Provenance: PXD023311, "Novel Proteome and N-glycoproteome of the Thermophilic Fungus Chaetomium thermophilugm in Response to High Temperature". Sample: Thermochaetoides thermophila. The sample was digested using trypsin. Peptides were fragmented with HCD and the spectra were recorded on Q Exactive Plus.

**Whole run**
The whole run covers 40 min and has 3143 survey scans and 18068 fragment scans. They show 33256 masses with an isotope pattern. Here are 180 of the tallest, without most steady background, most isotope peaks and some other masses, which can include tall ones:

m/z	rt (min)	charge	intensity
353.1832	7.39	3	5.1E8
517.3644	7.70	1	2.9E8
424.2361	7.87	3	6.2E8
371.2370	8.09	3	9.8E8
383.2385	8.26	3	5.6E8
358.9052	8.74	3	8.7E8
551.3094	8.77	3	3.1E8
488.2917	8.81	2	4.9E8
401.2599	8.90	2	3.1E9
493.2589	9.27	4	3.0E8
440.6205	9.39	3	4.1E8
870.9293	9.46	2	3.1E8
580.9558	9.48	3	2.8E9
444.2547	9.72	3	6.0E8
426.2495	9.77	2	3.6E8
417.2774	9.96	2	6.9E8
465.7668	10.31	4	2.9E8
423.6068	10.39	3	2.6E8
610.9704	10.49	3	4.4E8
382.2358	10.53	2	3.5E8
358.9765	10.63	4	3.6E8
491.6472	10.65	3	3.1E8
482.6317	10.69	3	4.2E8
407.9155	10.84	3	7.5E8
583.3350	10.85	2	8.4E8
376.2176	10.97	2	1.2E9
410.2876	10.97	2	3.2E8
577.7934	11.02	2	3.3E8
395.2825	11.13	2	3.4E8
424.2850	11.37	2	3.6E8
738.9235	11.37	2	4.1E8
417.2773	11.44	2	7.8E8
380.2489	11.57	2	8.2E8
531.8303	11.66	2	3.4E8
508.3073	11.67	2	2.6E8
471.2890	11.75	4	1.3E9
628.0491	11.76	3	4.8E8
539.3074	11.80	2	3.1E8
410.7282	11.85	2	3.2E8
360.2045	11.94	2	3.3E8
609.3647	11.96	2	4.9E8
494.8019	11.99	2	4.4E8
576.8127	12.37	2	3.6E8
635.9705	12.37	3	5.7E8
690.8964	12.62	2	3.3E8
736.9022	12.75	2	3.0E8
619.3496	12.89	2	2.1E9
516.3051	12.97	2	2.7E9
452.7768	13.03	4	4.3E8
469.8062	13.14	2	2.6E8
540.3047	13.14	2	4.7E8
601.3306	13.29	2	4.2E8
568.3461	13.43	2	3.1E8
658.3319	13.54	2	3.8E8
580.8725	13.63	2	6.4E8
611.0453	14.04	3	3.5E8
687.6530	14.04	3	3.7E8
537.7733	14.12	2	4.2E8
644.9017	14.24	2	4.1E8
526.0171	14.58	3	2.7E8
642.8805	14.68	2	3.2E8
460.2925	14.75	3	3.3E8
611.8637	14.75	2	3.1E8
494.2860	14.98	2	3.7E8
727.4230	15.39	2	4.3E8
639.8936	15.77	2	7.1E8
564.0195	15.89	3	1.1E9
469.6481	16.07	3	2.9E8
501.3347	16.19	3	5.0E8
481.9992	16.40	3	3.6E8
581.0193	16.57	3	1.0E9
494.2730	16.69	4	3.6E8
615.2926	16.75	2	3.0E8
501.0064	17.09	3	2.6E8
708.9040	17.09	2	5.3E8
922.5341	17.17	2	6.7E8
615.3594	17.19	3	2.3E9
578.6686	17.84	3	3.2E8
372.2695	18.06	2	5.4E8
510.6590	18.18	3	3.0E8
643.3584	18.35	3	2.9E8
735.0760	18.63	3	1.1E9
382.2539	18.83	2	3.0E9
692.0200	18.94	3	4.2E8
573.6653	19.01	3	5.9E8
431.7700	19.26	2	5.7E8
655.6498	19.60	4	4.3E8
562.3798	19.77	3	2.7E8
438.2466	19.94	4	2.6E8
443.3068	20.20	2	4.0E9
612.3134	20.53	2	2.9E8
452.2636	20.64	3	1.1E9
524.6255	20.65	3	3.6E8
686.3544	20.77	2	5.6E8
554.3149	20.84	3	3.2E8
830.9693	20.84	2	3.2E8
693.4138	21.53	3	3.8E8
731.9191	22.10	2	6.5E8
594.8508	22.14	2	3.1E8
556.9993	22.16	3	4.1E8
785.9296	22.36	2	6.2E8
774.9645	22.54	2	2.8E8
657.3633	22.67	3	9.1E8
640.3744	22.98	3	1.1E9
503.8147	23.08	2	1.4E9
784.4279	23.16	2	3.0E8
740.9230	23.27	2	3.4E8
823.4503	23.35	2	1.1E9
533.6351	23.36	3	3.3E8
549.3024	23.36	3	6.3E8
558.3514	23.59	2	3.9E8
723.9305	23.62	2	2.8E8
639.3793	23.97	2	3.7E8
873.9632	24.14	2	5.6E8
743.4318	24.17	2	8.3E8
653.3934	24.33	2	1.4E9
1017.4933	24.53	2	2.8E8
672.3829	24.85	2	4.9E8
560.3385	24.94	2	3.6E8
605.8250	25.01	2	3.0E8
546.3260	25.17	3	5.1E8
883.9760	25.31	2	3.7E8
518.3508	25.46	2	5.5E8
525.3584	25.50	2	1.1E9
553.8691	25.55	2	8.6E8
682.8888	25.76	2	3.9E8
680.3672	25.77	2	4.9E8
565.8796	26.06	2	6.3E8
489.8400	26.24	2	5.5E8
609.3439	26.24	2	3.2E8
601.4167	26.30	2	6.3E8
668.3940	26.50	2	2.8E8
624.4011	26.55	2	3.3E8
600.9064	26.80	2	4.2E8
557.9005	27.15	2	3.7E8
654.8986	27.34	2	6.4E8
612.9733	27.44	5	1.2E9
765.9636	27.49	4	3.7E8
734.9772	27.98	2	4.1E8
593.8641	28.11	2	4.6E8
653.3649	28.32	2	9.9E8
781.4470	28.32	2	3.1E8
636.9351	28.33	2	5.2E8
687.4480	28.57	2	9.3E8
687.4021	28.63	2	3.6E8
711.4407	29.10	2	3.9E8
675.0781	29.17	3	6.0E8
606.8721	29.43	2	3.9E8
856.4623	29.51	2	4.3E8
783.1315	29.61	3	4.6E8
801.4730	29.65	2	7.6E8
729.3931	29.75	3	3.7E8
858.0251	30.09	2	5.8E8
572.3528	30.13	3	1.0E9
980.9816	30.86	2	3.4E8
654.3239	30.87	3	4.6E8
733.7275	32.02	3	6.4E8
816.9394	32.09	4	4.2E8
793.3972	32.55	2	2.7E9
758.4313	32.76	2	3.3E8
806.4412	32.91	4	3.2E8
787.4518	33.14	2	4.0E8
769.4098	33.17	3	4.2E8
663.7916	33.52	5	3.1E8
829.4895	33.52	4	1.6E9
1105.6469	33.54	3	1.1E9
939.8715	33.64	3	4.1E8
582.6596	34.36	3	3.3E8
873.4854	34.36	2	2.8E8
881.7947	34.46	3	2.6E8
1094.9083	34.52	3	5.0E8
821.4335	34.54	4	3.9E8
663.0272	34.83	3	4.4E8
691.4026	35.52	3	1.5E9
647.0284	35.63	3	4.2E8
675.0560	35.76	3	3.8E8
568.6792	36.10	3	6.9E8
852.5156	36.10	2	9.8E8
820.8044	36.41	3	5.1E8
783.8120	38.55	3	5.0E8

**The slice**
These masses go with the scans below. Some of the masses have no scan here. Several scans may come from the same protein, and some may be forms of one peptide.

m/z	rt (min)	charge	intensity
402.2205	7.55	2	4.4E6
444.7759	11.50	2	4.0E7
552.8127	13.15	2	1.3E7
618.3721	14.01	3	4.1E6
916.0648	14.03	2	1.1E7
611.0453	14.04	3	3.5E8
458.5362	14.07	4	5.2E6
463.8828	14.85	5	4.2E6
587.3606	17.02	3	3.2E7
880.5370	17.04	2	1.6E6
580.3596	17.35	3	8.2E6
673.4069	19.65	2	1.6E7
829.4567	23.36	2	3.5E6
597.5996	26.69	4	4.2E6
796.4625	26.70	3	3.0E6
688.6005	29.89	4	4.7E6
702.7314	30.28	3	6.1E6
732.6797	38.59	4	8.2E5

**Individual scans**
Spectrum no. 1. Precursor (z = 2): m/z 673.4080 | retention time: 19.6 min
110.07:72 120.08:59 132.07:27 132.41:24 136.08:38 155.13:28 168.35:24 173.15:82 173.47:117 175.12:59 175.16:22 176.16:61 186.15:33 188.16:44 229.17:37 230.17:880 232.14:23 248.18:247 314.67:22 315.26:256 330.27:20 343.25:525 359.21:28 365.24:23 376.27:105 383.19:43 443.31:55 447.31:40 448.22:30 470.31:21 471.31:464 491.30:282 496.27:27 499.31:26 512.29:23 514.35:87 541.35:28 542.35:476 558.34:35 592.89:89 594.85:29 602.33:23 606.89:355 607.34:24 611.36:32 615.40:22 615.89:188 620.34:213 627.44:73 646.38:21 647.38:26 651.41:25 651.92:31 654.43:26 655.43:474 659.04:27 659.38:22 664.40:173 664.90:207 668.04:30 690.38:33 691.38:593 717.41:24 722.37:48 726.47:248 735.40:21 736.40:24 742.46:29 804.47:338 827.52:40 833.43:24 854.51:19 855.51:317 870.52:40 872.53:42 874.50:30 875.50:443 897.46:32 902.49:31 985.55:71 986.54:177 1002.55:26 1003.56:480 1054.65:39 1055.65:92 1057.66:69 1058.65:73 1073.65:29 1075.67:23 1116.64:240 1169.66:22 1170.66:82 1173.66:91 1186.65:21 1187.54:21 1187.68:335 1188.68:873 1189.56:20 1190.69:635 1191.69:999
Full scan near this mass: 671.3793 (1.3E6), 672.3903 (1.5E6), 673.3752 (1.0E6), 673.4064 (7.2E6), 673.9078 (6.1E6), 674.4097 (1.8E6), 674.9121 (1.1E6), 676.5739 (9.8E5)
What each peak is: 491.30: y2 +K[TMT6plex]D, 620.34: y3 +E, 691.38: y4 +A, 804.47: y5 +I, 875.50: y6 +A, 1003.56: y7 +Q, 343.25: b1 +[TMT6plex]-L, 471.31: b2 +Q, 542.35: b3 +A, 655.43: b4 +I, 726.47: b5 +A, 855.51: b6 +E, 606.89: b7++ +K[TMT6plex], 602.33: y3-H2O, 985.55: y7-H2O, 986.54: y7-NH3, 315.26: a1, 443.31: a2, 514.35: a3, 627.44: a4, 827.52: a6, 664.40: precursor-H2O++, 664.90: precursor-NH3++, 558.34: internal AEK[TMT6plex], 230.17: tag ion
Candidates, best first:
* [TMT6plex]-LQAIAEK[TMT6plex]D, 0.99
Protein: Proteasome alpha-type subunits domain-containing protein (CTHT_0063920, G0SEJ0, Chaetomium thermophilum)

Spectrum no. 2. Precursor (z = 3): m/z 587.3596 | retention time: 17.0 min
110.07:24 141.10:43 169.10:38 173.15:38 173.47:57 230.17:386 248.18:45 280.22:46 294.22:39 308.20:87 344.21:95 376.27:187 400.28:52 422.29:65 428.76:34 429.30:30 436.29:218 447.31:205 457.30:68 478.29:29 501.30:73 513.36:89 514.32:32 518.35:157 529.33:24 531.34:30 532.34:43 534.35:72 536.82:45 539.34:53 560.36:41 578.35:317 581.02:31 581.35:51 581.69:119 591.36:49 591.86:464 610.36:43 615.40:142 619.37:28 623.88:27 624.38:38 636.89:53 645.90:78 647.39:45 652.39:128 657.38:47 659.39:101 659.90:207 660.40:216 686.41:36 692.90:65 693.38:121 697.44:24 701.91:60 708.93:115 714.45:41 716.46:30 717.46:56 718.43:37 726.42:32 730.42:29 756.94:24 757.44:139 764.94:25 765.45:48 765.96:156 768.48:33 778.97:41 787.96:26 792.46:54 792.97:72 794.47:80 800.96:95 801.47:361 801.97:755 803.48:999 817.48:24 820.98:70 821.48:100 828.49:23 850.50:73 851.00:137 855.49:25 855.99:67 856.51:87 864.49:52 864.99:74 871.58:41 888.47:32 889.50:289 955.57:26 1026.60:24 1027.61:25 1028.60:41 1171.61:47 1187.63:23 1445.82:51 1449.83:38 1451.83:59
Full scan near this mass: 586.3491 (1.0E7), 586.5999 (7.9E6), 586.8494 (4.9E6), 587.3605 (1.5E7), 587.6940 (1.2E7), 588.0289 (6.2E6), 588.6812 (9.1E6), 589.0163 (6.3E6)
What each peak is: 376.27: y1 +K[TMT6plex], 447.31: y2 +A, 578.35: y3 +M, 693.38: y4 +D, 889.50: y6 +PV, 623.88: y7++ +K[TMT6plex], 652.39: y8++ +G, 708.93: y9++ +L, 344.21: b1 +[TMT6plex]-N, 457.30: b2 +L, 514.32: b3 +G, 871.58: b4 +K[TMT6plex], 436.29: b4++, 534.35: b6++ +PV, 591.86: b7++ +D, 657.38: b8++ +M, 692.90: b9++ +A, 429.30: a2, 581.35: precursor-H2O+++, 581.69: precursor-NH3+++, 230.17: tag ion, 624.38: y7++ iso1
Candidates, best first:
* [TMT6plex]-NLGK[TMT6plex]PVDMAK[TMT6plex], 0.99
Protein: Imidazole glycerol phosphate synthase hisHF (CTHT_0040360, G0S9Y8, Chaetomium thermophilum)
Probably mixed in: [TMT6plex]-GILPSAPGRPAAPPAGSPAAK[TMT6plex] [z=4] - 400.28: b2, 513.36: b3, 518.35: y3, 615.40: y4, 697.44: b5, 768.48: b6

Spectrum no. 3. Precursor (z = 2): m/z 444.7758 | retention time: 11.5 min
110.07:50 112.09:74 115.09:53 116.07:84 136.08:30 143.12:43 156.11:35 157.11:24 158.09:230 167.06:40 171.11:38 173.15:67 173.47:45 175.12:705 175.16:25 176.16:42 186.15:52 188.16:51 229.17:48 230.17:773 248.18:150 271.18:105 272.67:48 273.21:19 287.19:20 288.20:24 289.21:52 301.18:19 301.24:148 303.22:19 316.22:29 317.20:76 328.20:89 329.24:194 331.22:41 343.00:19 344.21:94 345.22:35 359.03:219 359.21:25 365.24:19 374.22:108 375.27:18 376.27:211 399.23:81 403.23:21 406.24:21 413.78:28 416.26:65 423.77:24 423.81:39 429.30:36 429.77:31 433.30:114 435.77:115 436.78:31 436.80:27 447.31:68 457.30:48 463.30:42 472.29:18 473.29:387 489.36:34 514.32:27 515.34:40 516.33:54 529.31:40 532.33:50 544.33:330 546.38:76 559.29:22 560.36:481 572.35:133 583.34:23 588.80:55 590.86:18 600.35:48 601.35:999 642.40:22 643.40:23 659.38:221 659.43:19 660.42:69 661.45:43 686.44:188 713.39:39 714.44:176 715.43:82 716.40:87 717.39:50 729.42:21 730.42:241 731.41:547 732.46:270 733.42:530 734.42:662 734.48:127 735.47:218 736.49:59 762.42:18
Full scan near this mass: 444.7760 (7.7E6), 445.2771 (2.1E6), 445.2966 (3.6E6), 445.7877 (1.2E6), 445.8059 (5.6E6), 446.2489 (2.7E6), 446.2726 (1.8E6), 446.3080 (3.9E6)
What each peak is: 175.12: y1 +R, 288.20: y2 +L, 345.22: y3 +G, 416.26: y4 +A, 572.35: y6 +GV, 317.20: b1 +[TMT6plex]-S, 374.22: b2 +G, 473.29: b3 +V, 544.33: b4 +A, 601.35: b5 +G, 157.11: y1-H2O, 158.09: y1-NH3, 271.18: y2-NH3, 328.20: y3-NH3, 399.23: y4-NH3, 583.34: b5-H2O, 289.21: a1, 516.33: a4, 435.77: precursor-H2O++, 112.09: immonium R-NH3, 230.17: tag ion
Candidates, best first:
* [TMT6plex]-SGVAGLR, 0.99
Protein: Imidazole glycerol phosphate synthase hisHF (CTHT_0040360, G0S9Y8, Chaetomium thermophilum)

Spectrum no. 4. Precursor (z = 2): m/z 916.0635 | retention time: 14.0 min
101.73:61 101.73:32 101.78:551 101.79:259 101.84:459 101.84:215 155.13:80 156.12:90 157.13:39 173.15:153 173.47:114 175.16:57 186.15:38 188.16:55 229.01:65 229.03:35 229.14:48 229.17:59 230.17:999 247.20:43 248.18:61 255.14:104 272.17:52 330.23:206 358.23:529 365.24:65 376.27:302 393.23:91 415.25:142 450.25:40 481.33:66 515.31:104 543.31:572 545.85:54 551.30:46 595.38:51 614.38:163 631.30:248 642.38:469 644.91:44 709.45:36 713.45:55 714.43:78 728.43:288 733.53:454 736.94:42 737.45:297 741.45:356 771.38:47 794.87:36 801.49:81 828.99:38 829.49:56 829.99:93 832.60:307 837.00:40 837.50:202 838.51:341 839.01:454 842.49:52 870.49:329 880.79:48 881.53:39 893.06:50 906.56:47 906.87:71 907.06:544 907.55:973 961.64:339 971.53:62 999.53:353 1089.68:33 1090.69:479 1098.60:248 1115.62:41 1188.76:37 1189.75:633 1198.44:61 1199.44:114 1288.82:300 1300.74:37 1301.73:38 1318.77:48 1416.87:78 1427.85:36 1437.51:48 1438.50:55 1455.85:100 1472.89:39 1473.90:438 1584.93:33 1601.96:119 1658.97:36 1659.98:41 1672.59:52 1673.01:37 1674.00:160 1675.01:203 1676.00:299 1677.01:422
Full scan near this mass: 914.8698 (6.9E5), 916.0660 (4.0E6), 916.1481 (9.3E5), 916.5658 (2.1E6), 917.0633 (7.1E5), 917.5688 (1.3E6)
What each peak is: 376.27: y1 +K[TMT6plex], 733.53: y2 +K[TMT6plex], 832.60: y3 +V, 961.64: y4 +E, 1090.69: y5 +E, 545.85: y5++, 1189.75: y6 +V, 595.38: y6++, 1288.82: y7 +V, 644.91: y7++, 1416.87: y8 +Q, 1473.90: y9 +G, 737.45: y9++, 358.23: b1 +[TMT6plex]-Q, 415.25: b2 +G, 543.31: b3 +Q, 642.38: b4 +V, 741.45: b5 +V, 870.49: b6 +E, 999.53: b7 +E, 1098.60: b8 +V, 1455.85: b9 +K[TMT6plex], 728.43: b9++, 330.23: a1, 515.31: a3, 614.38: a4, 713.45: a5, 842.49: a6, 971.53: a7, 1427.85: a9, 907.06: precursor-H2O++, 907.55: precursor-NH3++, 230.17: tag ion
Candidates, best first:
* [TMT6plex]-QGQVVEEVK[TMT6plex]K[TMT6plex], 0.99
Protein: 40S ribosomal protein S8 (CTHT_0005360, G0RY45, Chaetomium thermophilum)

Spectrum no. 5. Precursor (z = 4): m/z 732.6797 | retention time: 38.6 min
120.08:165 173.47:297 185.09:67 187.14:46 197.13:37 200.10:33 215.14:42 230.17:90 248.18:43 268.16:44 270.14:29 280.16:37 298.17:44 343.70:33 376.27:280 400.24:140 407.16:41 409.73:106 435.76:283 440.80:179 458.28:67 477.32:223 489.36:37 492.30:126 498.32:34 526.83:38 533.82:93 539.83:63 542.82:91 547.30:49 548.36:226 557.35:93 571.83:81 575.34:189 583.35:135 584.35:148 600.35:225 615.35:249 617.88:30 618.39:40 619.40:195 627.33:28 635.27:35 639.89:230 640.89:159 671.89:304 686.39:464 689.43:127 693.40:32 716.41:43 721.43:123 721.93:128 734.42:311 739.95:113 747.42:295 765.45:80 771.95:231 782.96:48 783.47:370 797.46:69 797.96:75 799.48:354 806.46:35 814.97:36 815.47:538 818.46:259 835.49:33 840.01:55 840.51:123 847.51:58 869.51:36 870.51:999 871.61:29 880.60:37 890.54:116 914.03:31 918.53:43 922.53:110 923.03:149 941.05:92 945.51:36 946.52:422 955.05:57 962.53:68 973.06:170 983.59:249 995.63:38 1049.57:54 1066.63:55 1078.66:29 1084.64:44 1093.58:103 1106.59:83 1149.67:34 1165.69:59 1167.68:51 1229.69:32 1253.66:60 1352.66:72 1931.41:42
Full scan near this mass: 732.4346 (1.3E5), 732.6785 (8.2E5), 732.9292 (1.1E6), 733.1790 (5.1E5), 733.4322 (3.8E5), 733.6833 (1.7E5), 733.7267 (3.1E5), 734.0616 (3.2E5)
What each peak is: 376.27: y1 +K[TMT6plex], 880.60: y3 +FK[TMT6plex], 440.80: y3++, 995.63: y4 +D, 498.32: y4++, 571.83: y5++ +M[Oxidation], 1229.69: y6 +S, 615.35: y6++, 671.89: y7++ +L, 721.43: y8++ +V, 771.95: y9++ +T, 815.47: y10++ +S, 922.53: y12++ +TL, 973.06: y13++ +T, 458.28: b2 +[TMT6plex]-EV, 557.35: b3 +V, 686.39: b4 +E, 799.48: b5 +L, 870.51: b6 +A, 983.59: b7 +I, 1084.64: b8 +T, 1078.66: y5-CH4SO, 539.83: y5-CH4SO++, 1165.69: y6-CH4SO, 583.35: y6-CH4SO++, 639.89: y7-CH4SO++, 689.43: y8-CH4SO++, 739.95: y9-CH4SO++, 783.47: y10-CH4SO++, 806.46: y10-H2O++, 890.54: y12-CH4SO++, 941.05: y13-CH4SO++, 1066.63: b8-H2O, 1167.68: b9-H2O, 120.08: immonium F, 230.17: tag ion, 721.93: y8++ iso1, 923.03: y12++ iso1
Candidates, best first:
* [TMT6plex]-EVVELAITTLSTVLSM[Oxidation]DFK[TMT6plex]K[TMT6plex], 0.99
Protein: Proteasome alpha-type subunits domain-containing protein (CTHT_0063920, G0SEJ0, Chaetomium thermophilum)

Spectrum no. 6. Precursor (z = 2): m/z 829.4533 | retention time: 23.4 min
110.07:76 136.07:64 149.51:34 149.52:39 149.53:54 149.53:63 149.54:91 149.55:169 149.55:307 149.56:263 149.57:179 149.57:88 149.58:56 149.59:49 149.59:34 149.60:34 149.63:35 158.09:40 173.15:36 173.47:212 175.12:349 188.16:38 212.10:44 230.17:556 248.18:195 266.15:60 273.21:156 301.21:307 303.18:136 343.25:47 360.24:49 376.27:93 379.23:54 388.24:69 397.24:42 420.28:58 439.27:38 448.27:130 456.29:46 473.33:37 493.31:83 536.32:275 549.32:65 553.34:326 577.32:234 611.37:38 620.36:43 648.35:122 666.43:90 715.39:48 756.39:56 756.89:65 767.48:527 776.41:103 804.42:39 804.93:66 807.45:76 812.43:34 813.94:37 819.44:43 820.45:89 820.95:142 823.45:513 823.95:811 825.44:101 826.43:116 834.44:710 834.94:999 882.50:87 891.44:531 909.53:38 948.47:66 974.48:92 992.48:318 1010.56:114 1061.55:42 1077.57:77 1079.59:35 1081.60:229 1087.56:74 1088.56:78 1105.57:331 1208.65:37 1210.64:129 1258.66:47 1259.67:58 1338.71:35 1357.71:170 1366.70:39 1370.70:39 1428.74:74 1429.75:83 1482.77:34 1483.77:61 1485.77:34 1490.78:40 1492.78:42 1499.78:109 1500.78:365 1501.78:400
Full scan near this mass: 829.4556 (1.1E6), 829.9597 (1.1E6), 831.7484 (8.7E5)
What each peak is: 175.12: y1 +R, 456.29: y4 +PAI, 553.34: y5 +P, 666.43: y6 +L, 767.48: y7 +T, 882.50: y8 +D, 1010.56: y9 +Q, 1081.60: y10 +A, 1210.64: y11 +E, 1357.71: y12 +F, 301.21: b1 +[TMT6plex]-A, 448.27: b2 +F, 577.32: b3 +E, 648.35: b4 +A, 776.41: b5 +Q, 891.44: b6 +D, 992.48: b7 +T, 1105.57: b8 +L, 158.09: y1-NH3, 439.27: y4-NH3, 536.32: y5-NH3, 974.48: b7-H2O, 1087.56: b8-H2O, 273.21: a1, 420.28: a2, 549.32: a3, 620.36: a4, 1077.57: a8, 820.45: precursor-H2O++, 266.15: internal PPA, 379.23: internal LPPA, 230.17: tag ion, 820.95: precursor-H2O++ iso1, 1088.56: b8-H2O iso1
Candidates, best first:
* [TMT6plex]-AFEAQDTLPPAIR, 0.99
Protein: High-temperature-induced dauer-formation protein (CTHT_0028520, G0S7R2, Chaetomium thermophilum)

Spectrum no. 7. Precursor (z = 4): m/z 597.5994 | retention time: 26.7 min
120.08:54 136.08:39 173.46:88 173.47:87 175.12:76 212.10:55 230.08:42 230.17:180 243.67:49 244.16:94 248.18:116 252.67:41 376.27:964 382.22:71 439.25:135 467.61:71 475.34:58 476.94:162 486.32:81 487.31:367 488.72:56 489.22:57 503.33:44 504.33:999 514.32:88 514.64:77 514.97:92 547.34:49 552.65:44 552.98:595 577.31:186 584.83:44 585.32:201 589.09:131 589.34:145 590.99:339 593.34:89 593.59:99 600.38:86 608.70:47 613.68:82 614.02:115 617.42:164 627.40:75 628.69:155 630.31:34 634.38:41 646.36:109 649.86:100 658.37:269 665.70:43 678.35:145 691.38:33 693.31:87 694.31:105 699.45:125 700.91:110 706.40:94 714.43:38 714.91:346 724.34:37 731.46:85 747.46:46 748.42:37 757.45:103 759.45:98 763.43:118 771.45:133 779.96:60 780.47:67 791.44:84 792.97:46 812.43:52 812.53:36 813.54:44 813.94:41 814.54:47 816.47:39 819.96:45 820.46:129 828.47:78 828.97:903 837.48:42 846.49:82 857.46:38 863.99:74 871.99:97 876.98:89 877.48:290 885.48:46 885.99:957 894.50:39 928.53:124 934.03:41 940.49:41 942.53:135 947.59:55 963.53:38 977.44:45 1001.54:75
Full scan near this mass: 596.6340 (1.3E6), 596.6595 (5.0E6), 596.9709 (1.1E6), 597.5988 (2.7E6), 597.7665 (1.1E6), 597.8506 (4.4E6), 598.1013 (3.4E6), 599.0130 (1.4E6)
What each peak is: 376.27: y1 +K[TMT6plex], 504.33: y2 +Q, 252.67: y2++, 617.42: y3 +L, 731.46: y4 +N, 846.49: y5 +D, 763.43: b4, 382.22: b4++, 658.37: b9++, 439.25: b9+++, 714.91: b10++ +L, 476.94: b10+++, 771.45: b11++ +I, 514.64: b11+++, 828.97: b12++ +D, 552.98: b12+++, 885.99: b13++ +N, 590.99: b13+++, 942.53: b14++ +L, 628.69: b14+++, 486.32: y2-H2O, 487.31: y2-NH3, 244.16: y2-NH3++, 714.43: y4-NH3, 828.47: y5-H2O, 649.86: b9-NH3++, 706.40: b10-NH3++, 819.96: b12-H2O++, 820.46: b12-NH3++, 876.98: b13-H2O++, 877.48: b13-NH3++, 593.34: precursor-NH3++++, 230.08: internal DN, 136.08: immonium Y, 230.17: tag ion, 514.97: b11+++ iso1, 593.59: precursor-NH3++++ iso1
Candidates, best first:
* [TMT6plex]-YRVDRPLGELIDNLQK[TMT6plex], 0.99
Protein: V-type proton ATPase subunit C (CTHT_0059350, G0SEQ7, Chaetomium thermophilum)

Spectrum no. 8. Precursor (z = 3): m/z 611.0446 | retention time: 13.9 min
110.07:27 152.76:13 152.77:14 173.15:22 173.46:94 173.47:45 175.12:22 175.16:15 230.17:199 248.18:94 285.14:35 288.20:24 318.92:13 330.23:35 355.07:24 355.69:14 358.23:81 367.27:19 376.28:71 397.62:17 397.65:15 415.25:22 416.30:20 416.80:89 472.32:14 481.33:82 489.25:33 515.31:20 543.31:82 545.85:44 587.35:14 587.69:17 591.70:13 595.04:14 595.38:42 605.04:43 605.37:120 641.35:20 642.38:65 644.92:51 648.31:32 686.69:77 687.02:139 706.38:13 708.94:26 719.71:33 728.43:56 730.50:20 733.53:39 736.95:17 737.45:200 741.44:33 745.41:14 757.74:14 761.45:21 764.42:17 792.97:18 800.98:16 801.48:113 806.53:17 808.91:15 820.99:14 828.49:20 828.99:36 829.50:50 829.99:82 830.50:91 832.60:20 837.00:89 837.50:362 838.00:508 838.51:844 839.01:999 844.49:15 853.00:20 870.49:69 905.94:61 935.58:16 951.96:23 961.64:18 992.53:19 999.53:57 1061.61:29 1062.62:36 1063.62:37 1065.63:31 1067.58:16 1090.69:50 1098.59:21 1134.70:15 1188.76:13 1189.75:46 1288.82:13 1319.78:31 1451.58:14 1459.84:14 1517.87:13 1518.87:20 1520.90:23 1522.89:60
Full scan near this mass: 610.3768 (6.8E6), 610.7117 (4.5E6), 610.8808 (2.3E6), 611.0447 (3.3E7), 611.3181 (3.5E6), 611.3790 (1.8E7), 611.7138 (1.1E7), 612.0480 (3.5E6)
Same neutral mass as scan 4, in a different charge state and at about the same time. Recurring here: scan 4's y4, y5, y5++, y6, y6++, y7, y7++ and y9++.
What each peak is: 376.28: y1 +K[TMT6plex], 733.53: y2 +K[TMT6plex], 367.27: y2++, 832.60: y3 +V, 416.80: y3++, 961.64: y4 +E, 481.33: y4++, 1090.69: y5 +E, 545.85: y5++, 1189.75: y6 +V, 595.38: y6++, 1288.82: y7 +V, 644.92: y7++, 708.94: y8++ +Q, 737.45: y9++ +G, 358.23: b1 +[TMT6plex]-Q, 415.25: b2 +G, 543.31: b3 +Q, 642.38: b4 +V, 741.44: b5 +V, 870.49: b6 +E, 999.53: b7 +E, 1098.59: b8 +V, 728.43: b9++ +K[TMT6plex], 472.32: y4-H2O++, 330.23: a1, 515.31: a3, 605.04: precursor-H2O+++, 605.37: precursor-NH3+++, 230.17: tag ion
Candidates, best first:
* [TMT6plex]-QGQVVEEVK[TMT6plex]K[TMT6plex], 0.99
Protein: 40S ribosomal protein S8 (CTHT_0005360, G0RY45, Chaetomium thermophilum)

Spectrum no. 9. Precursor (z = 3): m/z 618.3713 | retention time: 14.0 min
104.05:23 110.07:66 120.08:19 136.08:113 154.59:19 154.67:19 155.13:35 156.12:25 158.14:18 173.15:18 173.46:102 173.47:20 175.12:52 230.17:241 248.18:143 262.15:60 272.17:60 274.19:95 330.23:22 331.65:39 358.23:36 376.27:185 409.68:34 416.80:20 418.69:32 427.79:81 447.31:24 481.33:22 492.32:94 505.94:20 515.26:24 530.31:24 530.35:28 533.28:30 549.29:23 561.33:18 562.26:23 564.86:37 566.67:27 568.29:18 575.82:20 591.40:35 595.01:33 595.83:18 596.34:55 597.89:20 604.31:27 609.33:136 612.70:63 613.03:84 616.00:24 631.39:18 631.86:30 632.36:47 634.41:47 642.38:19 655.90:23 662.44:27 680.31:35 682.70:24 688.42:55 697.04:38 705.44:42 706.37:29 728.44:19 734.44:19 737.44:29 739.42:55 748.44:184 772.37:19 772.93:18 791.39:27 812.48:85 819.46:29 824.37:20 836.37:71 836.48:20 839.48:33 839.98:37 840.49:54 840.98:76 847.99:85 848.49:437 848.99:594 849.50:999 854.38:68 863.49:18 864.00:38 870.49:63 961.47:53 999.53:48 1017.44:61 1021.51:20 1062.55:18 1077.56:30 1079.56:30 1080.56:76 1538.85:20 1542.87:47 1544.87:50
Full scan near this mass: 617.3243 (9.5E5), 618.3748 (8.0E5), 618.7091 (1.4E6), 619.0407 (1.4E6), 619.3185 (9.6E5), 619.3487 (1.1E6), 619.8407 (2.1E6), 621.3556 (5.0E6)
What each peak is: 376.27: y1 +K[TMT6plex], 416.80: y3++ +VK[TMT6plex], 492.32: y4++ +E[Cation:Na], 655.90: y7++ +VVE, 358.23: b1 +[TMT6plex]-Q, 642.38: b4 +GQV, 870.49: b6 +VE, 1021.51: b7 +E[Cation:Na], 739.42: b9++ +VK[TMT6plex], 330.23: a1, 612.70: precursor-NH3+++, 230.17: tag ion, 613.03: precursor-NH3+++ iso1
Candidates, best first:
* [TMT6plex]-QGQVVEEVK[TMT6plex]K[TMT6plex], carrying a sodium ion in place of a proton (+21.982 Da) at an undetermined site, 0.40
Protein: 40S ribosomal protein S8 (CTHT_0005360, G0RY45, Chaetomium thermophilum), if the peptide is right

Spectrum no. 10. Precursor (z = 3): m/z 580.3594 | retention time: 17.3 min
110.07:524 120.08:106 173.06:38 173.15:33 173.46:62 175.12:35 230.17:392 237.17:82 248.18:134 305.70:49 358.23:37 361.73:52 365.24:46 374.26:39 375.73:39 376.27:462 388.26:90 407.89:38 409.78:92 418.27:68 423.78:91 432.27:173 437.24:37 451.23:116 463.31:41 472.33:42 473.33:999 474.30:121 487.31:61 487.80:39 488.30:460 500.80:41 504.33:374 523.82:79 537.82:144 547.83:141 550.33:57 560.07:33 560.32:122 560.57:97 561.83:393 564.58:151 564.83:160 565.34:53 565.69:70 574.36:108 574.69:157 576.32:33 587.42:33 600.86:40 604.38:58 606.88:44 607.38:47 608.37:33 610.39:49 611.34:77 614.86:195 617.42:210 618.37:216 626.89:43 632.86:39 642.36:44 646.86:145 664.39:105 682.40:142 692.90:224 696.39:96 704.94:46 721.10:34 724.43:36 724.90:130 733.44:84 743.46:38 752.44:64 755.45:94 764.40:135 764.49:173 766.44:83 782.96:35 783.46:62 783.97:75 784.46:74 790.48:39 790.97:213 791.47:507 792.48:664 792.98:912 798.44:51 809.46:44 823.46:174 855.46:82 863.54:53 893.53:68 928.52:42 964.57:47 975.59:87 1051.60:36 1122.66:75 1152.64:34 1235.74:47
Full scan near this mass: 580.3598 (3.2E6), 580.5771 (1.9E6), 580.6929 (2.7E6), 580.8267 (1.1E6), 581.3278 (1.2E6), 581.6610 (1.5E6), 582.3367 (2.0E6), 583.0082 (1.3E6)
What each peak is: 376.27: y1 +K[TMT6plex], 504.33: y2 +Q, 617.42: y3 +L, 764.49: y4 +F, 893.53: y5 +E, 964.57: y6 +A, 1051.60: y7 +S, 1152.64: y8 +T, 587.42: b1 +[TMT6plex]-K[TMT6plex], 388.26: b3++ +TS, 423.78: b4++ +A, 975.59: b5 +E, 488.30: b5++, 1122.66: b6 +F, 561.83: b6++, 1235.74: b7 +L, 618.37: b7++, 682.40: b8++ +Q, 487.31: y2-NH3, 574.36: precursor-H2O+++, 574.69: precursor-NH3+++, 120.08: immonium F, 230.17: tag ion
Candidates, best first:
* [TMT6plex]-K[TMT6plex]TSAEFLQK[TMT6plex], 0.99
Protein: V-type proton ATPase subunit C (CTHT_0059350, G0SEQ7, Chaetomium thermophilum)

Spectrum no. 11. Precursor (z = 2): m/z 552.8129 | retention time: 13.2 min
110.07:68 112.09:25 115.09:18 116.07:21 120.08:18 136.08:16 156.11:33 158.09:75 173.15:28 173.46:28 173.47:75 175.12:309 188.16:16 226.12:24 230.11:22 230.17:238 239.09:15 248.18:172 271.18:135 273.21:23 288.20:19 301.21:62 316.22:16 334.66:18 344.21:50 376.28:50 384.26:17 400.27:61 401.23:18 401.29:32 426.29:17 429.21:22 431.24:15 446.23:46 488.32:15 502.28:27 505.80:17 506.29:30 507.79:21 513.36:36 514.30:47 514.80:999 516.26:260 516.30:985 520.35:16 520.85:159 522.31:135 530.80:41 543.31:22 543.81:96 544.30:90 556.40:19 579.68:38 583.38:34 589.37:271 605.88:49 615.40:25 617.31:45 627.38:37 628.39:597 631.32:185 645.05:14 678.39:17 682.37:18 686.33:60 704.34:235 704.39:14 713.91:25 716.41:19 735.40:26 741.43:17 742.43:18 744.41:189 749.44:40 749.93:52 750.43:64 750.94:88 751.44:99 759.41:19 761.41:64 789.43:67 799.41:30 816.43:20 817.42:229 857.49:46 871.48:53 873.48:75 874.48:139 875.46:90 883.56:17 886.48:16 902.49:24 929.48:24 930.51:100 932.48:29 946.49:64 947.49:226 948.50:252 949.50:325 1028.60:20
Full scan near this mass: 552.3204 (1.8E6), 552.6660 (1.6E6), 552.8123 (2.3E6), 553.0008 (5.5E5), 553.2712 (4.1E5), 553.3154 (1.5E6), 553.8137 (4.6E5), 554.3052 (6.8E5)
What each peak is: 175.12: y1 +R, 288.20: y2 +L, 401.29: y3 +I, 488.32: y4 +S, 589.37: y5 +T, 704.39: y6 +D, 761.41: y7 +G, 344.21: b1 +[TMT6plex]-N, 401.23: b2 +G, 516.26: b3 +D, 617.31: b4 +T, 704.34: b5 +S, 817.42: b6 +I, 930.51: b7 +L, 158.09: y1-NH3, 271.18: y2-NH3, 384.26: y3-NH3, 686.33: b5-H2O, 799.41: b6-H2O, 316.22: a1, 789.43: a6, 543.81: precursor-H2O++, 544.30: precursor-NH3++, 112.09: immonium R-NH3, 230.17: tag ion
Candidates, best first:
* [TMT6plex]-NGDTSILR, 0.99
Protein: Uncharacterized protein (CTHT_0060540, G0SF23, Chaetomium thermophilum)

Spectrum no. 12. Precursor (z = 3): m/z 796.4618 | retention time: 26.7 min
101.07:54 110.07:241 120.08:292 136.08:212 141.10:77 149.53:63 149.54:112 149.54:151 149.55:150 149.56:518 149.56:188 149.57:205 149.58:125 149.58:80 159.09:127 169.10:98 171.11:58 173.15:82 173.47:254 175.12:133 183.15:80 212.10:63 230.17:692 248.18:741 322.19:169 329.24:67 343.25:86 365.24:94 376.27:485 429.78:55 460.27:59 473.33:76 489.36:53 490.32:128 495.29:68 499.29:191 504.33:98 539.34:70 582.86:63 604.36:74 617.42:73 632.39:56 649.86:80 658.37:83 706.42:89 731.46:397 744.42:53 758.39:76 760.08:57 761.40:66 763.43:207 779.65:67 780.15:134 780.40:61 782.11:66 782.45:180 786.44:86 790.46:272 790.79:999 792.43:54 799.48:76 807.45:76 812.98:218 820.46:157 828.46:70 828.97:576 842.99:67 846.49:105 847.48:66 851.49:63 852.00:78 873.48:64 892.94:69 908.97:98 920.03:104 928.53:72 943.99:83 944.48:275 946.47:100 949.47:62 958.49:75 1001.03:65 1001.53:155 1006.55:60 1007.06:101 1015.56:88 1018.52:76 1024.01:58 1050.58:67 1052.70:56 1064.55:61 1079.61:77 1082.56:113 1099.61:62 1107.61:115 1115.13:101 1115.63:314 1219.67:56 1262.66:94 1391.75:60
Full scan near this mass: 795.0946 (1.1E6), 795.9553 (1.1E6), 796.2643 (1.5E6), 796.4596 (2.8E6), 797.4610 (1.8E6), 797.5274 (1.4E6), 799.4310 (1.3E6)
The same neutral mass as scan 7, in a different charge state and at about the same time. Shared peaks include that scan's b4, b9++, b12++, y1, y2, y3, y4 and y5.
What each peak is: 376.27: y1 +K[TMT6plex], 504.33: y2 +Q, 617.42: y3 +L, 731.46: y4 +N, 846.49: y5 +D, 812.98: y12++, 920.03: y14++ +VD, 763.43: b4, 460.27: b5++ +R, 658.37: b9++, 828.97: b12++ +LID, 1006.55: b15++ +NLQ, 649.86: b9-NH3++, 820.46: b12-NH3++, 365.24: a1, 790.46: precursor-H2O+++, 790.79: precursor-NH3+++, 101.07: immonium Q, 136.08: immonium Y, 230.17: tag ion, 1007.06: b15++ iso1
Candidates, best first:
* [TMT6plex]-YRVDRPLGELIDNLQK[TMT6plex], 0.99
Protein: V-type proton ATPase subunit C (CTHT_0059350, G0SEQ7, Chaetomium thermophilum)

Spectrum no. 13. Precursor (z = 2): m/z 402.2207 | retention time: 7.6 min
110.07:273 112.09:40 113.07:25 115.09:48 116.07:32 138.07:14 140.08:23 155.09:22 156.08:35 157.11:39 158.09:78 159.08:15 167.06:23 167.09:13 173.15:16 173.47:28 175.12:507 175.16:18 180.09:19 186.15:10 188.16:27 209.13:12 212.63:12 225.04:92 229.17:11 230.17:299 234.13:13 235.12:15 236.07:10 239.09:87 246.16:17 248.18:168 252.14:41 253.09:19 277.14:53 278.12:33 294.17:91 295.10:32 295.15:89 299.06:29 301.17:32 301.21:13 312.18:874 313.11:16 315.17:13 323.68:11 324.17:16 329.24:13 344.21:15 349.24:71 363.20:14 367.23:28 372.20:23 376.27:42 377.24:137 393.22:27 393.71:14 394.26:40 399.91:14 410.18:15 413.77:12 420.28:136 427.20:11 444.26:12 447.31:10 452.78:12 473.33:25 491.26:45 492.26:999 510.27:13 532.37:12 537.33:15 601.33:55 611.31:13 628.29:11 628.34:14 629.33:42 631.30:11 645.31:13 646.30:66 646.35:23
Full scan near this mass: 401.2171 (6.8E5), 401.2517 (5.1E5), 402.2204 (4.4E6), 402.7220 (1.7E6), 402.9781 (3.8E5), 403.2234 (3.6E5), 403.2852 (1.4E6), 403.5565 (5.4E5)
What each peak is: none
Candidates, best first: unassigned

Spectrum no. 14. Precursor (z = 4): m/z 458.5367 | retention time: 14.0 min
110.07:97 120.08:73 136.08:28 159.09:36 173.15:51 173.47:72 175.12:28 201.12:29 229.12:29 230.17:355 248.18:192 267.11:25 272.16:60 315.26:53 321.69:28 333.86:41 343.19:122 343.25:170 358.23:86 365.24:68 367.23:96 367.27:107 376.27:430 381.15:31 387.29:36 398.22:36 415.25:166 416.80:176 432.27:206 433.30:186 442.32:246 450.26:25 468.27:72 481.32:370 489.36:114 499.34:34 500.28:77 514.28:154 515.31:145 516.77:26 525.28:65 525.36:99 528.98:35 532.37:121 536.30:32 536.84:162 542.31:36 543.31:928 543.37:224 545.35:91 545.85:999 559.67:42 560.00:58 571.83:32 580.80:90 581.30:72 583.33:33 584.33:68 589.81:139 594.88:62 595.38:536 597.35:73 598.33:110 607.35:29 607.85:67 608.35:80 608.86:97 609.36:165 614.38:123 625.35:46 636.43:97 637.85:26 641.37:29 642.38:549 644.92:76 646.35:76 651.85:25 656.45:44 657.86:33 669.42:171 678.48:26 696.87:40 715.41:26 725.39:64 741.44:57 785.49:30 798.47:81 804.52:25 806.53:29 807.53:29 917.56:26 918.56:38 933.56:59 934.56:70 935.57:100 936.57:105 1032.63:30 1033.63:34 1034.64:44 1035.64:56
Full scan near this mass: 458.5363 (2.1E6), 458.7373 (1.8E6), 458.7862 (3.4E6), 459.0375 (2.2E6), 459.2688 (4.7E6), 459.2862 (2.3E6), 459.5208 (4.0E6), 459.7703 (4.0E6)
The same neutral mass as scan 4, at another charge and at about the same time. Recurring here: that scan's b2, b3, b4, b5, y1, y5++, y6++ and y7++.
What each peak is: 376.27: y1 +K[TMT6plex], 367.27: y2++ +K[TMT6plex], 416.80: y3++ +V, 481.32: y4++ +E, 545.85: y5++ +E, 595.38: y6++ +V, 644.92: y7++ +V, 358.23: b1 +[TMT6plex]-Q, 415.25: b2 +G, 543.31: b3 +Q, 642.38: b4 +V, 741.44: b5 +V, 536.84: y5-H2O++, 398.22: b2-NH3, 625.35: b4-NH3, 515.31: a3, 614.38: a4, 201.12: internal VE-CO, 229.12: internal VE, 715.41: internal EEVK[TMT6plex], 230.17: tag ion
Candidates, best first:
* [TMT6plex]-QGQVVEEVK[TMT6plex]K[TMT6plex], 0.99
Protein: 40S ribosomal protein S8 (CTHT_0005360, G0RY45, Chaetomium thermophilum)

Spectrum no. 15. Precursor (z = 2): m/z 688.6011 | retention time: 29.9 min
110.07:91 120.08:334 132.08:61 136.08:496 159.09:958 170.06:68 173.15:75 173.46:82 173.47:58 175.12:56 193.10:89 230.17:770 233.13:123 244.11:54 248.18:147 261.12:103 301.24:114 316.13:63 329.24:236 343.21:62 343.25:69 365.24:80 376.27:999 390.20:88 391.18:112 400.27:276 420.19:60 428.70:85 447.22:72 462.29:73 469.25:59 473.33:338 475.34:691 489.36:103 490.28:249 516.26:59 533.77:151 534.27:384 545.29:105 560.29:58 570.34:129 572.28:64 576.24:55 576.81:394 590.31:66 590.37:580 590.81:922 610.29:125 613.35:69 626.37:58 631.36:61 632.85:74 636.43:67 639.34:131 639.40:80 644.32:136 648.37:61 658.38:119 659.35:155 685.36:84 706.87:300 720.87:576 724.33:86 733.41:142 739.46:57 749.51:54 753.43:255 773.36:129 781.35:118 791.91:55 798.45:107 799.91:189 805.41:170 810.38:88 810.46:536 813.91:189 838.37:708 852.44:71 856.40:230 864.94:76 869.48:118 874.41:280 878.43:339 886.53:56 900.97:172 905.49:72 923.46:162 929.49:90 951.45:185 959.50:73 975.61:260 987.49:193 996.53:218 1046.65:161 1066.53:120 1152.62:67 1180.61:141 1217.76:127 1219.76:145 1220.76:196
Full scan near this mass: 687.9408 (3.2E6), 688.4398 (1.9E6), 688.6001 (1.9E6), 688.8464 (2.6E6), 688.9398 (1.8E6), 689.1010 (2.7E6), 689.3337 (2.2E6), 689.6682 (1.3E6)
What each peak is: none
Candidates, best first: not identified
Seems to contain ions of: [TMT6plex]-VAPELFLK[TMT6plex] [z=2] - 376.27: y1, 400.27: b2, 489.36: y2, 626.37: b4, 636.43: y3, 739.46: b5, 749.51: y4, 886.53: b6, 975.61: y6, 1046.65: y7

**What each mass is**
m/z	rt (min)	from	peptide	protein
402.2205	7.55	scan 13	unknown	-
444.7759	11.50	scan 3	[TMT6plex]-SGVAGLR	Imidazole glycerol phosphate synthase hisHF (G0S9Y8)
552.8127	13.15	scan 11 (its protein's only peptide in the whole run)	[TMT6plex]-NGDTSILR	Uncharacterized protein (G0SF23) (rests on one peptide)
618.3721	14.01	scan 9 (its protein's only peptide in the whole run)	[TMT6plex]-QGQVVEEVK[TMT6plex]K[TMT6plex] with a sodium ion in place of a proton (+21.982 Da); the site is not settled (only a guess)	40S ribosomal protein S8 (G0RY45), if the peptide is right (rests on one peptide)
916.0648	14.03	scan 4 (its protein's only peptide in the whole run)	[TMT6plex]-QGQVVEEVK[TMT6plex]K[TMT6plex]	40S ribosomal protein S8 (G0RY45) (rests on one peptide)
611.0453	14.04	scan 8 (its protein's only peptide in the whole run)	[TMT6plex]-QGQVVEEVK[TMT6plex]K[TMT6plex]	40S ribosomal protein S8 (G0RY45) (rests on one peptide)
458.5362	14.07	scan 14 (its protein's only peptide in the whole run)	[TMT6plex]-QGQVVEEVK[TMT6plex]K[TMT6plex]	40S ribosomal protein S8 (G0RY45) (rests on one peptide)
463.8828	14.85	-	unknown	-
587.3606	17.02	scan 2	[TMT6plex]-NLGK[TMT6plex]PVDMAK[TMT6plex]	Imidazole glycerol phosphate synthase hisHF (G0S9Y8)
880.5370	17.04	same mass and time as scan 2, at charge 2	[TMT6plex]-NLGK[TMT6plex]PVDMAK[TMT6plex]	Imidazole glycerol phosphate synthase hisHF (G0S9Y8)
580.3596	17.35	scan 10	[TMT6plex]-K[TMT6plex]TSAEFLQK[TMT6plex]	V-type proton ATPase subunit C (G0SEQ7)
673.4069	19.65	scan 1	[TMT6plex]-LQAIAEK[TMT6plex]D	Proteasome alpha-type subunits domain-containing protein (G0SEJ0)
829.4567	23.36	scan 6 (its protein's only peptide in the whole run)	[TMT6plex]-AFEAQDTLPPAIR	High-temperature-induced dauer-formation protein (G0S7R2) (rests on one peptide)
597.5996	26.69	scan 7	[TMT6plex]-YRVDRPLGELIDNLQK[TMT6plex]	V-type proton ATPase subunit C (G0SEQ7)
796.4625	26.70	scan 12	[TMT6plex]-YRVDRPLGELIDNLQK[TMT6plex]	V-type proton ATPase subunit C (G0SEQ7)
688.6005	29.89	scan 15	unknown	-
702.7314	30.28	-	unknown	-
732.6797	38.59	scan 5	[TMT6plex]-EVVELAITTLSTVLSM[Oxidation]DFK[TMT6plex]K[TMT6plex]	Proteasome alpha-type subunits domain-containing protein (G0SEJ0)

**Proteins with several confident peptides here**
- Scans 1 and 5: 2 peptides of Proteasome alpha-type subunits domain-containing protein (CTHT_0063920, G0SEJ0, Chaetomium thermophilum). These scans cover residues 193-212 and 247-254 of its 254 residues.
- Scans 2 and 3: 2 peptides of Imidazole glycerol phosphate synthase hisHF (CTHT_0040360, G0S9Y8, Chaetomium thermophilum). These scans cover residues 193-199 and 273-282 of its 552 residues.
- Scans 7, 10 and 12: 2 peptides of V-type proton ATPase subunit C (CTHT_0059350, G0SEQ7, Chaetomium thermophilum). These scans cover residues 112-127 and 232-240 of its 384 residues.